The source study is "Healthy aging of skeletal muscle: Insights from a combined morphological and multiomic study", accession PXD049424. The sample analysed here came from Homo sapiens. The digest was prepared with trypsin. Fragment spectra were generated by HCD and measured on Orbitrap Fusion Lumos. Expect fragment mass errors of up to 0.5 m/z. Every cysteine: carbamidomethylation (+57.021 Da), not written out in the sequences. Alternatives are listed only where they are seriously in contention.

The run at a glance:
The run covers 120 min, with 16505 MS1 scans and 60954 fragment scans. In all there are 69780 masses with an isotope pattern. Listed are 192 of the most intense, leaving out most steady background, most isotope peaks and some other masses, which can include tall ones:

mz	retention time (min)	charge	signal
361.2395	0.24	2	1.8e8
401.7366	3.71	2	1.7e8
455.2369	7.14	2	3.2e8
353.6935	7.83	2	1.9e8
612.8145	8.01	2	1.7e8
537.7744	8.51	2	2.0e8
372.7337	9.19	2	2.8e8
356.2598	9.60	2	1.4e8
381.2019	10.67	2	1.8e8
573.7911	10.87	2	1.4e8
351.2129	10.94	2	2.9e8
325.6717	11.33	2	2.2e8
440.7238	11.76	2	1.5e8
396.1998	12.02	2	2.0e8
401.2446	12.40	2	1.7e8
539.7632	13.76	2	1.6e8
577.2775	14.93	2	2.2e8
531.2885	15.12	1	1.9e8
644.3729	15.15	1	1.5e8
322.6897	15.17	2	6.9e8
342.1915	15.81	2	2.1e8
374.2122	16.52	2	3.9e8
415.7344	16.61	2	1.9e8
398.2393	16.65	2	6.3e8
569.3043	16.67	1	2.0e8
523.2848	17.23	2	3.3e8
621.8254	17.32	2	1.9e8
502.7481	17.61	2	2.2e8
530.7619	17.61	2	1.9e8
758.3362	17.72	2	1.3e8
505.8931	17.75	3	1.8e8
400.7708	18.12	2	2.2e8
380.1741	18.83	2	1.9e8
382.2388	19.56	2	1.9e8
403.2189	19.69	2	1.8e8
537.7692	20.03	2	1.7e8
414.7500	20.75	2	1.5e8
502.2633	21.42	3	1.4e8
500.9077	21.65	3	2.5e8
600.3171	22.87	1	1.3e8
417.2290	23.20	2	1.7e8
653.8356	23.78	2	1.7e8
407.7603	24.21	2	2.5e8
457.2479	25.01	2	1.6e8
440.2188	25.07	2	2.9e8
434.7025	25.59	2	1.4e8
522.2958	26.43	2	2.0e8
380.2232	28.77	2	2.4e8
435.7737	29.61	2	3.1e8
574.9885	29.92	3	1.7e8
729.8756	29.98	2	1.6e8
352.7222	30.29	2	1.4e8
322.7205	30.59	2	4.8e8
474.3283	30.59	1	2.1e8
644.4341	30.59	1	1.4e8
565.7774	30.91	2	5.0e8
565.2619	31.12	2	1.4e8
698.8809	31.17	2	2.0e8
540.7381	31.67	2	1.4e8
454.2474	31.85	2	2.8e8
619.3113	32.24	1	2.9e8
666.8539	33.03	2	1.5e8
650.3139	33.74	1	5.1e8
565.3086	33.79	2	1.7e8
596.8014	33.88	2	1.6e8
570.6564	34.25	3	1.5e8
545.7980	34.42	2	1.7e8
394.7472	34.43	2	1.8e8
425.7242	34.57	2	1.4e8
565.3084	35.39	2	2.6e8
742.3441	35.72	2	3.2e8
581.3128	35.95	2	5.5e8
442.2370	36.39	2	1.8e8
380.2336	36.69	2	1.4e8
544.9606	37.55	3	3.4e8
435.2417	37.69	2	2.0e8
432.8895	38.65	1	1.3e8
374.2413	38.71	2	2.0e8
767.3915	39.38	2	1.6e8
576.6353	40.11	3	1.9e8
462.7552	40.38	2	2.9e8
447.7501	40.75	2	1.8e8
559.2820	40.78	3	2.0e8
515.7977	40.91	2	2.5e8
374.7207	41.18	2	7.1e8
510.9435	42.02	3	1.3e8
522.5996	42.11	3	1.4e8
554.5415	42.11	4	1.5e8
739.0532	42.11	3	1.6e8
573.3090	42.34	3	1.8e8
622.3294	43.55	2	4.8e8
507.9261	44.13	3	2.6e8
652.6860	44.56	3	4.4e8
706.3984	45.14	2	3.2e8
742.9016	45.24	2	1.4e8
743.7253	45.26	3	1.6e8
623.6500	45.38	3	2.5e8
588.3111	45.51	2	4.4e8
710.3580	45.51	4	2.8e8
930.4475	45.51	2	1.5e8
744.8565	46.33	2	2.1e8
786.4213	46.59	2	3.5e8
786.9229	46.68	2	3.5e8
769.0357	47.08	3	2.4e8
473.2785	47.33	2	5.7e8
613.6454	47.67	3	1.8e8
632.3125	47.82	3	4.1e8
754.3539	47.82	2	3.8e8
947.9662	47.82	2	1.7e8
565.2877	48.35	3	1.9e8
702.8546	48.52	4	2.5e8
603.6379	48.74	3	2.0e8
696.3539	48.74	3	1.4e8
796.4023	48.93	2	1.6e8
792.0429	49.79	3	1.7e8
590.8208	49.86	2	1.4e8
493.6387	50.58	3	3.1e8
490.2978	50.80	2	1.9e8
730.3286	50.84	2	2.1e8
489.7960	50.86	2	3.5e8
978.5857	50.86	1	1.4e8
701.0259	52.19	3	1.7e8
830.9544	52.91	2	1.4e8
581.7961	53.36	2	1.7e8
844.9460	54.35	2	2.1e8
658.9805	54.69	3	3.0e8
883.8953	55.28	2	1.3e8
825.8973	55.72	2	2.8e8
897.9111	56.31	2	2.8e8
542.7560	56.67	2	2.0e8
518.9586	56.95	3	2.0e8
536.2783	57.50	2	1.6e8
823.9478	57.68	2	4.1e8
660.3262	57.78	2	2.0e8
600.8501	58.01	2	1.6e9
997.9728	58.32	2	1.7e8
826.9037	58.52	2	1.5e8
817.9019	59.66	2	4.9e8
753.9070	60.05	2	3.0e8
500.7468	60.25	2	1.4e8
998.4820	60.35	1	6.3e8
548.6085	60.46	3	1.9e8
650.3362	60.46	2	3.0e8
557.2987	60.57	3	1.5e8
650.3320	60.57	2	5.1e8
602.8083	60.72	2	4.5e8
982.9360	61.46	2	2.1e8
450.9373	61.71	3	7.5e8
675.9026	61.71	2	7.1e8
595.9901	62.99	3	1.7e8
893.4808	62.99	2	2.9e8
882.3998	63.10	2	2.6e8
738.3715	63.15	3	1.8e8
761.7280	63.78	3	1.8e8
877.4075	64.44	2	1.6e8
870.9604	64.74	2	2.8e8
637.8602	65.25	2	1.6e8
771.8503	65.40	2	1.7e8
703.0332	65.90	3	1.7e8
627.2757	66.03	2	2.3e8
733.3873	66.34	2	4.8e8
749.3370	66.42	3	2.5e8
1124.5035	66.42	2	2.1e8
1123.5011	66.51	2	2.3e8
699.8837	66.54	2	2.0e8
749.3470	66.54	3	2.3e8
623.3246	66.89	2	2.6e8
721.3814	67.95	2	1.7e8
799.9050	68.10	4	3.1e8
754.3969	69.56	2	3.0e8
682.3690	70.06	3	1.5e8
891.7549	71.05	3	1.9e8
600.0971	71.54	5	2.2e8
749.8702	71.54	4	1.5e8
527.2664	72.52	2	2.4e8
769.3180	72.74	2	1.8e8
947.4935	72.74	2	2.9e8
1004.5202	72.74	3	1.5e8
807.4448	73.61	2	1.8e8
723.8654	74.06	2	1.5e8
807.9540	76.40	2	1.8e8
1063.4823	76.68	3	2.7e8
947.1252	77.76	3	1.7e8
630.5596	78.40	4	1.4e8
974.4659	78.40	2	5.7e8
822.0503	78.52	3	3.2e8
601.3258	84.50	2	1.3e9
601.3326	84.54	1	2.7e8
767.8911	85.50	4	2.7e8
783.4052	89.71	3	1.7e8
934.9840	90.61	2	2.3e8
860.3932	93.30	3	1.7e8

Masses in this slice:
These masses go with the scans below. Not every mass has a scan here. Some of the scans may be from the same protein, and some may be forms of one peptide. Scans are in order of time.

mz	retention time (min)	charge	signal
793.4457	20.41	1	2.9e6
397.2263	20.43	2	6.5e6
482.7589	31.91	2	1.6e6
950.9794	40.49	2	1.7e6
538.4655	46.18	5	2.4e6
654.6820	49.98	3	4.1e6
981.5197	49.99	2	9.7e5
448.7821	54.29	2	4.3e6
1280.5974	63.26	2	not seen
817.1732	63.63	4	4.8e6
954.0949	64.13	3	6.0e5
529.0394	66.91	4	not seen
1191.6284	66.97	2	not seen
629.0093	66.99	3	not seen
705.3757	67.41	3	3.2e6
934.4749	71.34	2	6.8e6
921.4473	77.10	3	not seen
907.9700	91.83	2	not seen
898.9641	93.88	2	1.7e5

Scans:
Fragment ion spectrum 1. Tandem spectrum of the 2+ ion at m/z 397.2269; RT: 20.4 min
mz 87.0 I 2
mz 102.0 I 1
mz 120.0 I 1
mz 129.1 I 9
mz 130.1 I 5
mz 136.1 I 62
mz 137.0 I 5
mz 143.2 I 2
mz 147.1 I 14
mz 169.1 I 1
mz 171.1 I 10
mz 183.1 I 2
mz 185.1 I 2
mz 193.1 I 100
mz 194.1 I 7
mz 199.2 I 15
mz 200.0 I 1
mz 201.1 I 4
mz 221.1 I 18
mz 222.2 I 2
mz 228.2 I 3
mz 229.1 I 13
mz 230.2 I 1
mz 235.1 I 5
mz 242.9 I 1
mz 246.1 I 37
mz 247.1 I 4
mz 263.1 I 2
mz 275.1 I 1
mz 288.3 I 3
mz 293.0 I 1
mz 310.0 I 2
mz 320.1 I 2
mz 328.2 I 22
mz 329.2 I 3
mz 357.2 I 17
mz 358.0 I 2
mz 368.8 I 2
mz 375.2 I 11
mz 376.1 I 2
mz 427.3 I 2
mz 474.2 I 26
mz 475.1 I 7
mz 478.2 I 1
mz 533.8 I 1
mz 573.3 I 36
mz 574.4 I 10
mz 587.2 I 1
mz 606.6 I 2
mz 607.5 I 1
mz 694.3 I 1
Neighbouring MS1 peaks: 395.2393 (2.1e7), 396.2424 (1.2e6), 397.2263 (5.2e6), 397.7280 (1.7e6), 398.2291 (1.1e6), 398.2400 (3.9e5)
Top candidate: GYVVEVK
Posterior probability: 99%
Not ruled out: none found
From: Titin (TTN, Q8WZ42)
Identified fragments:
ion	m/z
y1	147.1
y2	246.1
y3	375.2
y4	474.2
y5	573.3
y6²⁺	368.8
b2	221.1
b3	320.1
y1-H2O	129.1
y2-H2O	228.2
y2-NH3	229.1
y3-H2O	357.2
a2	193.1
imm(Y)	136.1
y3-H2O iso1	358.0
y3 iso1	376.1
y4 iso1	475.1
y5 iso1	574.4

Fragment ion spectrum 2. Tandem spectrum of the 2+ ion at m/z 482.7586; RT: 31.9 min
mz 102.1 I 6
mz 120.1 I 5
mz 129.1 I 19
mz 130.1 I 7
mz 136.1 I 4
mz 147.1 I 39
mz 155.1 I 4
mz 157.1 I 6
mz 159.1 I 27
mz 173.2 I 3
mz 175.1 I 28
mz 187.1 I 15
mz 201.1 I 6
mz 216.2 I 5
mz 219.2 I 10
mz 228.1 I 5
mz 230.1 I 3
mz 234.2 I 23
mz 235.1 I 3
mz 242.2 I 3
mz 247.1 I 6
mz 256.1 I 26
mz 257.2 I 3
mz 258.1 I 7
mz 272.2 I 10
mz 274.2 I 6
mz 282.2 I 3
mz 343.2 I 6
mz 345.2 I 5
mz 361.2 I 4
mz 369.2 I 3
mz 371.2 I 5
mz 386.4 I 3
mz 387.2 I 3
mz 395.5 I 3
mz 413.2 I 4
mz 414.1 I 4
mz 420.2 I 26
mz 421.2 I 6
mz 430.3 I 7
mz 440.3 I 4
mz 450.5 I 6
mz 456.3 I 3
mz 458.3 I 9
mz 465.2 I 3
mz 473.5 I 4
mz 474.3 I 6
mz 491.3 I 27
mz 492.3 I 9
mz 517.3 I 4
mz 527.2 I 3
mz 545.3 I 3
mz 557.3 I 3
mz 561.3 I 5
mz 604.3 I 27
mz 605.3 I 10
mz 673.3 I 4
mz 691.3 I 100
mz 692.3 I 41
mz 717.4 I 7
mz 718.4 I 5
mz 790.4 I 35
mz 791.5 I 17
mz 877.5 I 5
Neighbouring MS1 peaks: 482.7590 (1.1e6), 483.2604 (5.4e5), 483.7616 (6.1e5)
Top candidate: SSVSLAWSK
Posterior probability: 99%
Not ruled out: none found
From: Titin (TTN, Q8WZ42)
Identified fragments:
ion	m/z
y2	234.2
y3	420.2
y4	491.3
y5	604.3
y6	691.3
y7	790.4
y8	877.5
b2	175.1
b3	274.2
b4	361.2
b6	545.3
y1-H2O	129.1
y2-H2O	216.2
y6-H2O	673.3
b2-H2O	157.1
b3-H2O	256.1
b4-H2O	343.2
b5-H2O	456.3
b6-H2O	527.2
a6	517.3
y1 or a2	147.1
imm(W)	159.1
y3 iso1	421.2
y4 iso1	492.3
y5 iso1	605.3
y6 iso1	692.3
y7 iso1	791.5

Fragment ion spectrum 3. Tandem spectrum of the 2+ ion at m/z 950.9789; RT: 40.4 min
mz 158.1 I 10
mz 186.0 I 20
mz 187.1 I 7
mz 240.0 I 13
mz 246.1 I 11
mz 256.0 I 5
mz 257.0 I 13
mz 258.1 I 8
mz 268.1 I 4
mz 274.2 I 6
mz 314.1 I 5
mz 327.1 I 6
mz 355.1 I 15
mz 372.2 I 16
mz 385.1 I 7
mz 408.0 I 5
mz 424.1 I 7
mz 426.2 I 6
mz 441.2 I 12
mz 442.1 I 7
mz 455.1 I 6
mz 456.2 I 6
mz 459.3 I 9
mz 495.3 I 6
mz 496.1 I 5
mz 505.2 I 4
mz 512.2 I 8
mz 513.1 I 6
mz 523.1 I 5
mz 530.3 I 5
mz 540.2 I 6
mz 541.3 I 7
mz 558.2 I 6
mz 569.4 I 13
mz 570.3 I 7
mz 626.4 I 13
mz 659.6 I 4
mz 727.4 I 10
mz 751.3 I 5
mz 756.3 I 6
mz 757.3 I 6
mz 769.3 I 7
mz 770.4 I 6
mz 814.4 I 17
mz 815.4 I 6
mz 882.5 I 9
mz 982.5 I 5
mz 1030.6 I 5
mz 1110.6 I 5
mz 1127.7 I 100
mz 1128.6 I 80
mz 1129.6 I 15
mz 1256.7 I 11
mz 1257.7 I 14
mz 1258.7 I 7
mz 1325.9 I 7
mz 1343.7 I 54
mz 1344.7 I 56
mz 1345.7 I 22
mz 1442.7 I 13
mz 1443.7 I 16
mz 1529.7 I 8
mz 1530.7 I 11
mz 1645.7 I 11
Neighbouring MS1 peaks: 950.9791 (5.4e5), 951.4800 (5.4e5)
Top candidate: NAADSVSEPSESTGPIIVK
Posterior probability: 99%
Not ruled out: none found
From: Titin (TTN, Q8WZ42)
Identified fragments:
ion	m/z
y2	246.1
y5	569.4
y6	626.4
y7	727.4
y8	814.4
y10	1030.6
y11	1127.7
y12	1256.7
y13	1343.7
y14	1442.7
y15	1529.7
b2	186.0
b3	257.0
b4	372.2
b5	459.3
b6	558.2
y11-NH3	1110.6
b3-NH3	240.0
b4-NH3	355.1
b5-H2O	441.2
b6-H2O	540.2
b6-NH3	541.3
b8-H2O	756.3
a2	158.1
a6	530.3
y8 iso1	815.4
y11 iso1	1128.6
y13 iso1	1344.7

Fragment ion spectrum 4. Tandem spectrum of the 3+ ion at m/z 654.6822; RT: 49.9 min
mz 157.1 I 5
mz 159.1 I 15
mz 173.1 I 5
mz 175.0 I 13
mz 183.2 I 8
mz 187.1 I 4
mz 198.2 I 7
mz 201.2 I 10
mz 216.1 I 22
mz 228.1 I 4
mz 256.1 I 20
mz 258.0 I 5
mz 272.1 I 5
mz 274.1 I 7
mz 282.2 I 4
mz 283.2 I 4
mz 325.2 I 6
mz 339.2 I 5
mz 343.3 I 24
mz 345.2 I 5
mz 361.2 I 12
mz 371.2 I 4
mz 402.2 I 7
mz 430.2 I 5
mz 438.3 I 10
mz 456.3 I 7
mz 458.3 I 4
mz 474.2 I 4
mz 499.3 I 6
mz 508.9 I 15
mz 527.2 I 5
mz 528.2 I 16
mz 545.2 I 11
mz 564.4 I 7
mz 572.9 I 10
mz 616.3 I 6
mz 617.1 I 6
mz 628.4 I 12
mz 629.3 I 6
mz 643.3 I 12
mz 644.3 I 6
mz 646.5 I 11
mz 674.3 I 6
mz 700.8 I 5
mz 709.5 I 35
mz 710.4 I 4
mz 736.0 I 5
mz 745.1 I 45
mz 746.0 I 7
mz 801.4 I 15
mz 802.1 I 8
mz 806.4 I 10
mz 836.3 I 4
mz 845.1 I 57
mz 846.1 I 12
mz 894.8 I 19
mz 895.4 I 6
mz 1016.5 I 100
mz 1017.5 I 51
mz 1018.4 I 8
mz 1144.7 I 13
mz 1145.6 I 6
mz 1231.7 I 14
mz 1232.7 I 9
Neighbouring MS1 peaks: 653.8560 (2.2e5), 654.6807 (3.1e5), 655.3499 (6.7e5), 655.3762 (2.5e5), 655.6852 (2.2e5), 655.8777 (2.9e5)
Relative to scan 2, the neutral mass is about 997.52 Da heavier. Recurring here: that scan's b2, b3, b4 and b6. Shifted by that mass: scan 2's y2 to 1231.7 (y12 here).
Top candidate: SSVSLAWSKPIYDGGAPVK
Posterior probability: 99%
Not ruled out: none found
From: Titin (TTN, Q8WZ42)
Identified fragments:
ion	m/z
y3	343.3
y6	528.2
y7	643.3
y8	806.4
y10	1016.5
y10²⁺	508.9
y11	1144.7
y11²⁺	572.9
y12	1231.7
y12²⁺	616.3
y13²⁺	709.5
y14²⁺	745.1
y16²⁺	845.1
y17²⁺	894.8
b2	175.0
b3	274.1
b4	361.2
b5	474.2
b6	545.2
y3-H2O	325.2
y14-H2O²⁺	736.0
b2-H2O	157.1
b3-H2O	256.1
b5-H2O	456.3
b6-H2O	527.2
y15²⁺ or b16-H2O²⁺	801.4
imm(W)	159.1
y7 iso1	644.3
y10 iso1	1017.5
y11 iso1	1145.6
y12 iso1	1232.7

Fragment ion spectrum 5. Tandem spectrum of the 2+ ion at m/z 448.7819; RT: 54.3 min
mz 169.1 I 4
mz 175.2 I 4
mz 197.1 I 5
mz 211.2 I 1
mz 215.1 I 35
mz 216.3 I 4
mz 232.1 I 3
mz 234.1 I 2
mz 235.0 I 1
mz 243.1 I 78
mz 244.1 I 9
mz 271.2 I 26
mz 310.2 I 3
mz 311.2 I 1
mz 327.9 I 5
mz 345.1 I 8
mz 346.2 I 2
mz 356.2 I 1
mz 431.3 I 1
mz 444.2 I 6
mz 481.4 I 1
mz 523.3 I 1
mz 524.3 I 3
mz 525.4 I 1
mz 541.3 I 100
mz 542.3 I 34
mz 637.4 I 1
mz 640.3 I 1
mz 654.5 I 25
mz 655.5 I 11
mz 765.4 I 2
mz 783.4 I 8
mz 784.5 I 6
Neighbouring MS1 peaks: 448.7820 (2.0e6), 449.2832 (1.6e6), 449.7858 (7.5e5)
Top candidate: IEIPVIGR
Posterior probability: 99%
Not ruled out: none found
From: Titin (TTN, Q8WZ42)
Identified fragments:
ion	m/z
y1	175.2
y2	232.1
y3	345.1
y4	444.2
y5	541.3
y5²⁺	271.2
y6	654.5
y6²⁺	327.9
y7	783.4
b2	243.1
a2	215.1
y5 iso1	542.3
y6 iso1	655.5

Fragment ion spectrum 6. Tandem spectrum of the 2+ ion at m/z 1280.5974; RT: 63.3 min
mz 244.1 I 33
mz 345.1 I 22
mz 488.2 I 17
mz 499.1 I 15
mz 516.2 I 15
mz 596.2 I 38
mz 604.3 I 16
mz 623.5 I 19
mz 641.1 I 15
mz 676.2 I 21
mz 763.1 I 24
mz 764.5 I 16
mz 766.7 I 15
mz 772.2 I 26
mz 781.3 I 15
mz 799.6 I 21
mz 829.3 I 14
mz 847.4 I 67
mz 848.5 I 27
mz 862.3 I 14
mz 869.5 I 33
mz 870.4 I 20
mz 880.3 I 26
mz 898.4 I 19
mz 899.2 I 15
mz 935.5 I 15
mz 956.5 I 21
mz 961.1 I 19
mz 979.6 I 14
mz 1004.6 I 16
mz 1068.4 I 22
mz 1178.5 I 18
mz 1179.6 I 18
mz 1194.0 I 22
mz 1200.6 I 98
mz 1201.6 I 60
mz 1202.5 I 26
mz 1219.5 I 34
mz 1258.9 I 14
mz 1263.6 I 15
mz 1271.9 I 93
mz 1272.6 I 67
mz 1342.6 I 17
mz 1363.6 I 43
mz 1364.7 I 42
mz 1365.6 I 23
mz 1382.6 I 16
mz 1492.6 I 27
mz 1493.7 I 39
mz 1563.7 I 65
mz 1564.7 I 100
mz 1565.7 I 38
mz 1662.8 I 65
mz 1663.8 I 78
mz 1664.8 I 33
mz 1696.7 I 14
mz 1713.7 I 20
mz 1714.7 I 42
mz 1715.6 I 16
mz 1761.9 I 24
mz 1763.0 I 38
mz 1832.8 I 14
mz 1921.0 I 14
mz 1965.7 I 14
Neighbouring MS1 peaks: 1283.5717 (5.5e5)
Top candidate: SSYSESSAVVAEYPFSPPGPPGTPK with a sodium ion in place of a proton (+21.982 Da) (unlocalised)
Posterior probability: 90%
Not ruled out: none found
From: Titin (TTN, Q8WZ42)
Identified fragments:
ion	m/z
y2	244.1
y3	345.1
y5	499.1
y6	596.2
y9	847.4
y12	1178.5
y14	1492.6
y15	1563.7
y16	1662.8
y17	1761.9
y18	1832.8
b6	641.1
b9	898.4
b11	1068.4
b12	1219.5
b13	1382.6
b16	1713.7
y9-H2O	829.3
b8-H2O	781.3
b9-H2O	880.3
precursor-H2O²⁺	1271.9
precursor-NH3²⁺	1272.6
y9 iso1	848.5
y16 iso1	1663.8

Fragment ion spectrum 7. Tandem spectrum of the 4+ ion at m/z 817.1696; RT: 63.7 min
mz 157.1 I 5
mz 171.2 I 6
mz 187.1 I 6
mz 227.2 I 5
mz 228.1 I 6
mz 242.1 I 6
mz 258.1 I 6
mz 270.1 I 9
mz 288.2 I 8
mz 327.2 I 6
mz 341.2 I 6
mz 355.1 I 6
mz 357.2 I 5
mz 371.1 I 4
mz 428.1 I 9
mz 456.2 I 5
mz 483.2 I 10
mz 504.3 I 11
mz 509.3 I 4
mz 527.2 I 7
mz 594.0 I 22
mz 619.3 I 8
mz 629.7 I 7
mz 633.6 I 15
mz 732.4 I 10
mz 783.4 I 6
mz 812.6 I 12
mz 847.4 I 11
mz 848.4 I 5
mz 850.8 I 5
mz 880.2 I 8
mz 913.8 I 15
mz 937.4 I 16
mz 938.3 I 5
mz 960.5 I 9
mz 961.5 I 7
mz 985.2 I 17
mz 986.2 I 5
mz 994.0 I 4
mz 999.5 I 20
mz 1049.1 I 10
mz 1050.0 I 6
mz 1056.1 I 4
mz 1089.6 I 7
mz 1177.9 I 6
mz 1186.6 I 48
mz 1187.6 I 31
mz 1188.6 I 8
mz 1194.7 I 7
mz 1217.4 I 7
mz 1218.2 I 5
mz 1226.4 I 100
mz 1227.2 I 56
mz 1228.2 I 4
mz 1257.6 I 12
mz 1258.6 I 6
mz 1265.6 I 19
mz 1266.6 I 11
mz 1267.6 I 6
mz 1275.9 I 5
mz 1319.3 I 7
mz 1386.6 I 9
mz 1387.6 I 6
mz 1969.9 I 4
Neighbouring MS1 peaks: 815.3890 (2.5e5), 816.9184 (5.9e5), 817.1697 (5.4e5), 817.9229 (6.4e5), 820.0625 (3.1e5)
Top candidate: VGLGEATSVPGTVKPEDKLEAPELDLDSELR via the M+1 peak
Posterior probability: 50%
Not ruled out: none found
From: Titin (TTN, Q8WZ42), if the peptide is right
Identified fragments:
ion	m/z
y2	288.2
y4	504.3
y5	619.3
y6	732.4
y7	847.4
y8	960.5
y9	1089.6
y10	1186.6
y10²⁺	594.0
y11	1257.6
y12	1386.6
y17²⁺	985.2
y18²⁺	1049.1
y21²⁺	1177.9
y22²⁺	1226.4
y23²⁺	1275.9
y23³⁺	850.8
y24²⁺	1319.3
y25³⁺	913.8
y26³⁺	937.4
y28³⁺	999.5
y30³⁺	1056.1
b3	270.1
b4	327.2
b5	456.2
b6	527.2
b6-H2O	509.3
a3	242.1
a5	428.1
precursor-H2O⁴⁺	812.6
y7 iso1	848.4
y8 iso1	961.5
y10 iso1	1187.6
y11 iso1	1258.6
y12 iso1	1387.6

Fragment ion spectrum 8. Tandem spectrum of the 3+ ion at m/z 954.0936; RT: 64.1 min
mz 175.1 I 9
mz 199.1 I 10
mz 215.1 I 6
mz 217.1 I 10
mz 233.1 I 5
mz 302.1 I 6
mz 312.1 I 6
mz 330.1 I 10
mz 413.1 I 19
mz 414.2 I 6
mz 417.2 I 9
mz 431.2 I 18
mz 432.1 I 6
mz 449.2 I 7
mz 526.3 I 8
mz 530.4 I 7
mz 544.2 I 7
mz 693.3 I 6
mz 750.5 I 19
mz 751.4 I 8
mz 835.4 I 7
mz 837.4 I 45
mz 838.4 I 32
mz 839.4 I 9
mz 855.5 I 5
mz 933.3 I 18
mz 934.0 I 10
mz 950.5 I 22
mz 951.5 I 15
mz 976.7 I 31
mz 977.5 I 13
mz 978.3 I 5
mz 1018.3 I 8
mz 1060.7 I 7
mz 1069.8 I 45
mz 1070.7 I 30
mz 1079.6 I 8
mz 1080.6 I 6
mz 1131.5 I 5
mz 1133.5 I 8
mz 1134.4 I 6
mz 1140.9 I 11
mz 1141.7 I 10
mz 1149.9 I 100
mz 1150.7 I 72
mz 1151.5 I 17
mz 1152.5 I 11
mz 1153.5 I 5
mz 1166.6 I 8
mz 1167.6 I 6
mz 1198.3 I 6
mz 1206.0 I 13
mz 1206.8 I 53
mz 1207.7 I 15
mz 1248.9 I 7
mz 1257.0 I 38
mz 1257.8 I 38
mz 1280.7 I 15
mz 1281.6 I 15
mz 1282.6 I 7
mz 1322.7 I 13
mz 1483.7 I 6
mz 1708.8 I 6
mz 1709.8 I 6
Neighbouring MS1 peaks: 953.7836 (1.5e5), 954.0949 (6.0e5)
Top candidate: not identified

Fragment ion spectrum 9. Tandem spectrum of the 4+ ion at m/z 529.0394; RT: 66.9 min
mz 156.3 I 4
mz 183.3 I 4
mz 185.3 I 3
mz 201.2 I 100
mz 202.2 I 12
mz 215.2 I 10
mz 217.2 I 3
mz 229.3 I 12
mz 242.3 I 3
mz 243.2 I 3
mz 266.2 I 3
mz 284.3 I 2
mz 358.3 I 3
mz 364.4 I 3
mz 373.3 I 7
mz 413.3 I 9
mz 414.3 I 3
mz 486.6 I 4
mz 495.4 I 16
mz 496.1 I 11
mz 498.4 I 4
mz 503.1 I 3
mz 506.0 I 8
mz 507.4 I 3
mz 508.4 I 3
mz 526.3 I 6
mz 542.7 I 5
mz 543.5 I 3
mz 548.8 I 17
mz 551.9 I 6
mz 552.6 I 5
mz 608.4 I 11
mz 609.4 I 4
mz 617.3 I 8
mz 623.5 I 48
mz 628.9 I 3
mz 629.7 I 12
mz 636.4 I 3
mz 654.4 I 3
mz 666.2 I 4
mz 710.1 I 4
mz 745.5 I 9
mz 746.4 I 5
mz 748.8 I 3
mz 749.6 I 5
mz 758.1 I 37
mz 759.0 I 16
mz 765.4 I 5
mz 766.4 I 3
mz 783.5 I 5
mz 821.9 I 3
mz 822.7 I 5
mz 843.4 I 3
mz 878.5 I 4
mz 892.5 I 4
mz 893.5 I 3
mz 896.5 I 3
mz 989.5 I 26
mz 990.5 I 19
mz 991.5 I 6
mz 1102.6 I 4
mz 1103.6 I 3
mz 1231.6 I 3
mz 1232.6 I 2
Top candidate: DIEIKPSVELPFHTFNVK
Posterior probability: 99%
Not ruled out: none found
From: Titin (TTN, Q8WZ42)
Identified fragments:
ion	m/z
y4	507.4
y5	608.4
y6	745.5
y7	892.5
y8	989.5
y8²⁺	495.4
y9	1102.6
y9²⁺	551.9
y10	1231.6
y13²⁺	758.1
y13³⁺	506.0
y14³⁺	548.8
y15²⁺	878.5
b2	229.3
b3	358.3
b7	783.5
b16³⁺	623.5
b7-H2O	765.4
a2	201.2
y5 iso1	609.4
y6 iso1	746.4
y7 iso1	893.5
y8 iso1	990.5
y9 iso1	1103.6
y10 iso1	1232.6

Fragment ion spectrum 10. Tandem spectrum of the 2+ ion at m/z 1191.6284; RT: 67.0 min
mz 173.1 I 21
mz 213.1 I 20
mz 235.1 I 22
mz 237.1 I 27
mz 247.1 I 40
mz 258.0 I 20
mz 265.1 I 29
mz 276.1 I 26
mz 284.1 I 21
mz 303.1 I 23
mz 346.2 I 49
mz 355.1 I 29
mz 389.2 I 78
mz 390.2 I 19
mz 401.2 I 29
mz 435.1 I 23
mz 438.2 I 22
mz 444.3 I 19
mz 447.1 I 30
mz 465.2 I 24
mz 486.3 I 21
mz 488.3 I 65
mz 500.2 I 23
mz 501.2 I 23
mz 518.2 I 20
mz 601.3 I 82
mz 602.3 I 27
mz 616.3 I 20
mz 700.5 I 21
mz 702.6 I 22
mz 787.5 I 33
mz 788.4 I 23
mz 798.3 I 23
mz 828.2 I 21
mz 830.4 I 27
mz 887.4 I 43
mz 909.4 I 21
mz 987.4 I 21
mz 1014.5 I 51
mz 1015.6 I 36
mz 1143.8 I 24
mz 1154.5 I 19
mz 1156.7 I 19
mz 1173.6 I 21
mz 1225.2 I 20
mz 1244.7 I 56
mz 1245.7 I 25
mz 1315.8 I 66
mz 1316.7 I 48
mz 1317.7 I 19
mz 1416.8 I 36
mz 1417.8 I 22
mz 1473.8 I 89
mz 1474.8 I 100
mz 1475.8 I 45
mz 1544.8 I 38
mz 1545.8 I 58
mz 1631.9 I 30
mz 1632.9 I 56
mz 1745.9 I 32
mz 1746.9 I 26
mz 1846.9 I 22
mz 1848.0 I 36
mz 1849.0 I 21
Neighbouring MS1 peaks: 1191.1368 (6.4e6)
Top candidate: YTVTATNSAGTATENLSVIVLEK
Posterior probability: 99%
Not ruled out: none found
From: Titin (TTN, Q8WZ42)
Identified fragments:
ion	m/z
y2	276.1
y3	389.2
y4	488.3
y5	601.3
y6	700.5
y7	787.5
y9	1014.5
y10	1143.8
y11	1244.7
y12	1315.8
y13	1416.8
y14	1473.8
y15	1544.8
y16	1631.9
y17	1745.9
y18	1846.9
b2	265.1
b4	465.2
b9	909.4
b2-H2O	247.1
b3-H2O	346.2
b4-H2O	447.1
b5-H2O	518.2
a2	237.1
y3 iso1	390.2
y5 iso1	602.3
y9 iso1	1015.6
y11 iso1	1245.7
y12 iso1	1316.7
y13 iso1	1417.8
y14 iso1	1474.8
y17 iso1	1746.9

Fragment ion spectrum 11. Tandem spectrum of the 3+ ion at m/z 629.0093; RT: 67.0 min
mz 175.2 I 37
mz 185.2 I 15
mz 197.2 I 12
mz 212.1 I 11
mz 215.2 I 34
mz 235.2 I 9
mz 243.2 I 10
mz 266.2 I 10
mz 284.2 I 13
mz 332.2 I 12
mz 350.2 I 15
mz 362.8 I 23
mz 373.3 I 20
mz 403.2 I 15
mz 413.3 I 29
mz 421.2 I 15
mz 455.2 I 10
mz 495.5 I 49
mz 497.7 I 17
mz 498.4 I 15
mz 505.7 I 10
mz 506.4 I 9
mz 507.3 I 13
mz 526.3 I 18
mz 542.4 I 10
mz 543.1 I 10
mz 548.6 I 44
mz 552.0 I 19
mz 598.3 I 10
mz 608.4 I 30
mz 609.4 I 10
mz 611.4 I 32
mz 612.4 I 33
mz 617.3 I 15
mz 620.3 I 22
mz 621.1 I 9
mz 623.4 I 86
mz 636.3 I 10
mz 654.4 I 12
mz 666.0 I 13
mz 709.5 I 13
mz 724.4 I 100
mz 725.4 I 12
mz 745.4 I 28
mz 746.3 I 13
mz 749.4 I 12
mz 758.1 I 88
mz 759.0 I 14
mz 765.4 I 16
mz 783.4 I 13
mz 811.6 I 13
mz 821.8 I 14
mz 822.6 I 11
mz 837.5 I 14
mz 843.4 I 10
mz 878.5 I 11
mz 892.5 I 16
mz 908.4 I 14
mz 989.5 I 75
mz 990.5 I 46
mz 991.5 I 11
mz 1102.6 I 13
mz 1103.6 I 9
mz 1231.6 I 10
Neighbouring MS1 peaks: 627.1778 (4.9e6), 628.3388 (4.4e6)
Relative to scan 9, the neutral mass is about 228.12 Da lighter. Recurring here: scan 9's y7, y8, y8²⁺, y9, y9²⁺, y10, y13²⁺ and y14³⁺.
Top candidate: EIKPSVELPFHTFNVK
Posterior probability: 99%
Not ruled out: none found
From: Titin (TTN, Q8WZ42)
Identified fragments:
ion	m/z
y4	507.3
y5	608.4
y6	745.4
y6²⁺	373.3
y7	892.5
y8	989.5
y8²⁺	495.5
y9	1102.6
y9²⁺	552.0
y10	1231.6
y11²⁺	666.0
y12²⁺	709.5
y13²⁺	758.1
y14²⁺	821.8
y14³⁺	548.6
b2	243.2
b6	654.4
b7	783.4
b9²⁺	497.7
b6-H2O	636.3
b7-H2O	765.4
b14-H2O²⁺	811.6
a2	215.2
y15²⁺ or b8-H2O	878.5
precursor-H2O³⁺	623.4
y5 iso1	609.4
y6 iso1	746.3
y8 iso1	990.5
y9 iso1	1103.6

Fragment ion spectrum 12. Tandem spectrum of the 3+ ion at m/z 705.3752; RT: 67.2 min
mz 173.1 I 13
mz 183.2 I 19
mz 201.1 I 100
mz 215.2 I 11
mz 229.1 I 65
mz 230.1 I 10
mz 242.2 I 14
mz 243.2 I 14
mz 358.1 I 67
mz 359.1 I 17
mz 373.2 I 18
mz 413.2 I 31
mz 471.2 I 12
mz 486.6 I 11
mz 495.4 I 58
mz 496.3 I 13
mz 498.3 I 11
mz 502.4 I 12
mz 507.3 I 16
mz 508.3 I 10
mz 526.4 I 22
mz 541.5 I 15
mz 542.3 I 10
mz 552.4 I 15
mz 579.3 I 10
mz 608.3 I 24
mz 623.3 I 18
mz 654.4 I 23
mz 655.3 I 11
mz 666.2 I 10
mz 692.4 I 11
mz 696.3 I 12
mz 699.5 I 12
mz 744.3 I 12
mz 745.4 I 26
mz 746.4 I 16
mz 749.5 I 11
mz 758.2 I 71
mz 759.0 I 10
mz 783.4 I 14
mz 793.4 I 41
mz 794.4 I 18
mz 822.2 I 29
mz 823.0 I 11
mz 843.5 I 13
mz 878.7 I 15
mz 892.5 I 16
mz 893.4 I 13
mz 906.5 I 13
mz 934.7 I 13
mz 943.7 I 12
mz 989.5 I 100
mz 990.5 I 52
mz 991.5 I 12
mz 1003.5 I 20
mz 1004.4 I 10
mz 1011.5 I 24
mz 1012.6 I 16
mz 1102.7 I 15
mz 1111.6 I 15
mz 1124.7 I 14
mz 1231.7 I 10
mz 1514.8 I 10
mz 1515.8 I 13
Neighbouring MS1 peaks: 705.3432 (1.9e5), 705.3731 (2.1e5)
Top candidate: DIEIKPSVELPFHTFNVK via the M+1 peak
Posterior probability: 45%
Not ruled out: none found
From: Titin (TTN, Q8WZ42), if the peptide is right
Identified fragments:
ion	m/z
y4	507.3
y5	608.3
y6	745.4
y6²⁺	373.2
y7	892.5
y8	989.5
y8²⁺	495.4
y9	1102.7
y10	1231.7
y11²⁺	666.2
y13	1514.8
y13²⁺	758.2
y14²⁺	822.2
y15²⁺	878.7
b2	229.1
b3	358.1
b4	471.2
b6	696.3
b7	783.4
b9	1011.5
b10	1124.7
b16²⁺	934.7
a2	201.1
b3 iso1	359.1
y6 iso1	746.4
y8 iso1	990.5
b9 iso1	1012.6

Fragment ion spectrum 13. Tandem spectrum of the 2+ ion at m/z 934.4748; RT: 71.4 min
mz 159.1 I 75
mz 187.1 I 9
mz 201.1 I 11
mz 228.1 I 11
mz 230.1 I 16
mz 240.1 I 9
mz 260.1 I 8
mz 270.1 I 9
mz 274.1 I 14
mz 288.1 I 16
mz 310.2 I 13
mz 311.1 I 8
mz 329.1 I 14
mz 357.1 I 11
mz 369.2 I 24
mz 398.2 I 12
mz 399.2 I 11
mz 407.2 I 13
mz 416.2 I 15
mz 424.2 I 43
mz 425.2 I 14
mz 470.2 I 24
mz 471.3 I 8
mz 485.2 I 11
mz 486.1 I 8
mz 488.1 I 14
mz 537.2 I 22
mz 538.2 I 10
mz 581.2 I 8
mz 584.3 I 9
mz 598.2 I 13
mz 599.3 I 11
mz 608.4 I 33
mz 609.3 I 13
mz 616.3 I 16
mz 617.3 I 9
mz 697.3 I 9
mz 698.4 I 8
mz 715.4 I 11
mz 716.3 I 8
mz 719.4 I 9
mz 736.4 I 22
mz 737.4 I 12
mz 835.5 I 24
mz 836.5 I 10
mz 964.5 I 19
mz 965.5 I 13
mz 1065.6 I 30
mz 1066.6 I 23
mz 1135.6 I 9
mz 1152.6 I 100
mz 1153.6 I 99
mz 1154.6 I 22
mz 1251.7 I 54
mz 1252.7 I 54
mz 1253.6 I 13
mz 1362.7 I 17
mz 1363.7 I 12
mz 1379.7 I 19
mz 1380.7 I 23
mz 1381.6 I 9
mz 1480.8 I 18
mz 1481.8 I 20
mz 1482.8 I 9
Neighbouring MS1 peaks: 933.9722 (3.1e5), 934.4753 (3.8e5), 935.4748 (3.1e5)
Top candidate: LSWTQVSTEVQ(+0.98)ALNYK
Posterior probability: 25%
Not ruled out: LSWTQVSTEVQALNYK via the M+1 peak (confidence 15%); LSWTQ(+0.98)VSTEVQALNYK (confidence 10%); LSWTQVSTEVQALN(+0.98)YK (confidence 5%)
From: Titin (TTN, Q8WZ42), if the peptide is right
Identified fragments for the first candidate:
ion	m/z
y2	310.2
y3	424.2
y4	537.2
y5	608.4
y6	737.4
y8	965.5
y9	1066.6
y10	1153.6
y11	1252.7
y12	1380.7
y13	1481.8
b2	201.1
b4	488.1
b5	616.3
b6	715.4
y3-NH3	407.2
y6-H2O	719.4
y10-H2O	1135.6
y12-H2O	1362.7
b3-H2O	369.2
b4-H2O	470.2
b5-H2O	598.2
b6-H2O	697.3
imm(W)	159.1
y3 iso1	425.2
b4-H2O iso1	471.3
y4 iso1	538.2
y5 iso1	609.3
y10 iso1	1154.6
y11 iso1	1253.6
y12 iso1	1381.6
y13 iso1	1482.8

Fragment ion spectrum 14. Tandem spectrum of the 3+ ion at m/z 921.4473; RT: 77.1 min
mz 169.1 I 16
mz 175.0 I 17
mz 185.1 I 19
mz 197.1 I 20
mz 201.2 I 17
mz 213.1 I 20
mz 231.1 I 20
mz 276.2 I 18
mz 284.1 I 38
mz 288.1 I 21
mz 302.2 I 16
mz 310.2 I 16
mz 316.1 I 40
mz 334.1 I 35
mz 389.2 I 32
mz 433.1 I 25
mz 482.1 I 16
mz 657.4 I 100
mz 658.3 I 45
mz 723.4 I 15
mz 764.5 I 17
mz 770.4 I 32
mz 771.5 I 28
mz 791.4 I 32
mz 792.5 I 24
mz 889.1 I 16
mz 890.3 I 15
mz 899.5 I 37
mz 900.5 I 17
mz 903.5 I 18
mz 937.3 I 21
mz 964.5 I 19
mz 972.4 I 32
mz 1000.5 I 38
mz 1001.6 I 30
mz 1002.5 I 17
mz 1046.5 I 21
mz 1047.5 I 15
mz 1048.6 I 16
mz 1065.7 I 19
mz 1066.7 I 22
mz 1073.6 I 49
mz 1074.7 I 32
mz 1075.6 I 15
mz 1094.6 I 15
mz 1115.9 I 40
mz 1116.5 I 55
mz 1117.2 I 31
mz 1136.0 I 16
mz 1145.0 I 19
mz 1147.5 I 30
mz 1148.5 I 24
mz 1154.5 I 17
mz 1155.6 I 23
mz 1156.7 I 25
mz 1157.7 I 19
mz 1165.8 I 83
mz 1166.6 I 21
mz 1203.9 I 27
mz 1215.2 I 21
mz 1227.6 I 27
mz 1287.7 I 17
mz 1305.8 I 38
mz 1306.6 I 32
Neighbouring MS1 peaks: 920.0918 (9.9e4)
Top candidate: DSMVVTWARPVDDGGTE(-18.01)IEGYILEK
Posterior probability: 10%
Not ruled out: DSMVVTWARPVDD(-18.01)GGTEIEGYILEK (confidence 10%); DSMVVTWARPVD(-18.01)DGGTEIEGYILEK (confidence 10%); DSMVVTWARPVDDGGT(-18.01)EIEGYILEK (confidence 5%)
Localization is not certain.
From: Titin (TTN, Q8WZ42), if the peptide is right
Identified fragments for the first candidate:
ion	m/z
y2	276.2
y3	389.2
y8	964.5
y17²⁺	937.3
y18²⁺	972.4
y19²⁺	1065.7
y20²⁺	1116.5
y21²⁺	1165.8
y22²⁺	1215.2
b3	334.1
b4	433.1
b9	1046.5
y21-H2O²⁺	1156.7
b2-H2O	185.1
b3-H2O	316.1
a2	175.0
b9 iso1	1047.5

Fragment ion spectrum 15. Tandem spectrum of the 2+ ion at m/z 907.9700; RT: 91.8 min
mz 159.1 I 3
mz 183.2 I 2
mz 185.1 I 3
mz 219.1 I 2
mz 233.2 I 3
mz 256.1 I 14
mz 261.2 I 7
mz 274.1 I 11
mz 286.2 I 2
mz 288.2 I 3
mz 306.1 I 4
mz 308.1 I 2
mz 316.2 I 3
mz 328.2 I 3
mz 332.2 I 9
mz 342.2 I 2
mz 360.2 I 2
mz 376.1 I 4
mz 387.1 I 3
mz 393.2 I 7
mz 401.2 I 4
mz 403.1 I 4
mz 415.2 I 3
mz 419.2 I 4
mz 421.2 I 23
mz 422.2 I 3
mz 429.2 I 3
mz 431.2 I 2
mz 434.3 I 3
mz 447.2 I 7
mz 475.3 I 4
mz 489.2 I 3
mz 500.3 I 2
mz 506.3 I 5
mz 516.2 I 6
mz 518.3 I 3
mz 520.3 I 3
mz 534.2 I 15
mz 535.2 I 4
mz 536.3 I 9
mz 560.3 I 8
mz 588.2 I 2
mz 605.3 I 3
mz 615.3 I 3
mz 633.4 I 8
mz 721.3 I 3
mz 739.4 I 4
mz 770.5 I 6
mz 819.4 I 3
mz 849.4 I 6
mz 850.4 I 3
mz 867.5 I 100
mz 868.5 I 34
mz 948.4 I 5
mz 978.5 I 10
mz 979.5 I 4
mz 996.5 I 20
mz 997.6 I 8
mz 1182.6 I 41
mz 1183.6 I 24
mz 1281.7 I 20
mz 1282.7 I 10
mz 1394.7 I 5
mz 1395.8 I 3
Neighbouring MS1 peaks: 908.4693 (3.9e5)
Top candidate: DSAFLVWEPPIIDGGAK
Posterior probability: 99%
Not ruled out: none found
From: Titin (TTN, Q8WZ42)
Identified fragments:
ion	m/z
y4	332.2
y5	447.2
y6	560.3
y8	770.5
y9	867.5
y9²⁺	434.3
y10	996.5
y11	1182.6
y12	1281.7
y13	1394.7
b3	274.1
b4	421.2
b5	534.2
b6	633.4
b7	819.4
b8	948.4
y5-H2O	429.2
y9-H2O	849.4
y10-H2O	978.5
b2-H2O	185.1
b3-H2O	256.1
b4-H2O	403.1
b5-H2O	516.2
b6-H2O	615.3
a4	393.2
a5	506.3
a6	605.3
imm(W)	159.1
b4 iso1	422.2
b5 iso1	535.2
y9 iso1	868.5
y10 iso1	997.6
y11 iso1	1183.6
y12 iso1	1282.7
y13 iso1	1395.8

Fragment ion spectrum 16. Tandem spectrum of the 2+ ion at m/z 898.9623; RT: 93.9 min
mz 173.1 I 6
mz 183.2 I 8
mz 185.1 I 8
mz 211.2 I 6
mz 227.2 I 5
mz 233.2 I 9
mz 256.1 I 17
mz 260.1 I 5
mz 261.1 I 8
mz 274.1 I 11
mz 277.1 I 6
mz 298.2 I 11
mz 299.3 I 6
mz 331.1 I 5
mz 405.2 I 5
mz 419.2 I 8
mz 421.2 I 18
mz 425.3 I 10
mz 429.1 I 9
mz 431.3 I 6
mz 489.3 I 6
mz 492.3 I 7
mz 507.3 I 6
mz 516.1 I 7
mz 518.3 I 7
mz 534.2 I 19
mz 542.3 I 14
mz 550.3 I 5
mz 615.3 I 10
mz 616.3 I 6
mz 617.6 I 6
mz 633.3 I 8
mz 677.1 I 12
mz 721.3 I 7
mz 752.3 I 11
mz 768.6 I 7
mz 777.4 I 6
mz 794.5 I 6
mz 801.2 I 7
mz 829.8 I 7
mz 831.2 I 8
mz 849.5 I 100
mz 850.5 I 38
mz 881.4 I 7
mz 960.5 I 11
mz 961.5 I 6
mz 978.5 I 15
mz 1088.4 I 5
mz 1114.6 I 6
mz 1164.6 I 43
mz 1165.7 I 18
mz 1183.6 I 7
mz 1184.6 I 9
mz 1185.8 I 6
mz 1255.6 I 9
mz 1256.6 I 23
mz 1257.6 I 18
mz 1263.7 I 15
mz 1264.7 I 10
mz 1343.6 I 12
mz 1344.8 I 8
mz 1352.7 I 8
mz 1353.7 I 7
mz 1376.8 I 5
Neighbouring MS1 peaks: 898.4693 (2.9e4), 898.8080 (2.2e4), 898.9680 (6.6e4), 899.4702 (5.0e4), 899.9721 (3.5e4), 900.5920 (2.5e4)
Compared with scan 15, this peptide measures about 18.02 Da lighter. The peaks in common include that scan's b3, b4, b5 and b6. Moved by the same mass, divided by the ion's charge: that scan's y5 to 429.1, y6 to 542.3, y8 to 752.3, y9 to 849.5, y9²⁺ to 425.3.
Top candidate: DSAFLVWEPPIID(-18.01)GGAK
Posterior probability: 85%
Not ruled out: none found
From: Titin (TTN, Q8WZ42)
Identified fragments:
ion	m/z
y5	429.1
y6	542.3
y8	752.3
y9	849.5
y9²⁺	425.3
y10	978.5
y11	1164.6
y12	1263.7
y13	1376.8
b3	274.1
b4	421.2
b5	534.2
b6	633.3
b11	1255.6
y10-H2O	960.5
b2-H2O	185.1
b3-H2O	256.1
b5-H2O	516.1
b6-H2O	615.3
a10	1114.6
y9 iso1	850.5
y11 iso1	1165.7
y12 iso1	1264.7

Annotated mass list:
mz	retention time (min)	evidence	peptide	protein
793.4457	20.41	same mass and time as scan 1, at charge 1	GYVVEVK	TTN
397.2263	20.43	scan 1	GYVVEVK	TTN
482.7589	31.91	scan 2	SSVSLAWSK	TTN
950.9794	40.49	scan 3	NAADSVSEPSESTGPIIVK	TTN
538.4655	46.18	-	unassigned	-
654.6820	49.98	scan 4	SSVSLAWSKPIYDGGAPVK	TTN
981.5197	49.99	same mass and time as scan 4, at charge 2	SSVSLAWSKPIYDGGAPVK	TTN
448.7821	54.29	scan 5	IEIPVIGR	TTN
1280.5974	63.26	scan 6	SSYSESSAVVAEYPFSPPGPPGTPK with a sodium ion in place of a proton (+21.982 Da); the site is not settled	TTN
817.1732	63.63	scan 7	VGLGEATSVPGTVKPEDKLEAPELDLDSELR via the M+1 peak (only a guess)	TTN, if the peptide is right
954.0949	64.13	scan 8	unassigned	-
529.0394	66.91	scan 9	DIEIKPSVELPFHTFNVK	TTN
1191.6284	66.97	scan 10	YTVTATNSAGTATENLSVIVLEK	TTN
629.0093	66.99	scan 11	EIKPSVELPFHTFNVK	TTN
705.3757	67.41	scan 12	DIEIKPSVELPFHTFNVK via the M+1 peak (only a guess)	TTN, if the peptide is right
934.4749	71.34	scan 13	LSWTQVSTEVQ(+0.98)ALNYK (only a guess)	TTN, if the peptide is right
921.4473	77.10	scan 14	DSMVVTWARPVDDGGTE(-18.01)IEGYILEK (only a guess)	TTN, if the peptide is right
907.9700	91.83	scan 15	DSAFLVWEPPIIDGGAK	TTN
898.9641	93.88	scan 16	DSAFLVWEPPIID(-18.01)GGAK	TTN

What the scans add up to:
- Scans 1, 2, 3, 4, 5, 6, 9, 10, 11, 15 and 16: 10 peptides of Titin (TTN, Q8WZ42). These scans cover residues 25057-25073, 25258-25265, 25309-25331, 25944-25969, 26317-26334, 26497-26521 and 26690-26708 of its 34350 residues. Scans 7, 12, 13 and 14 may belong here too.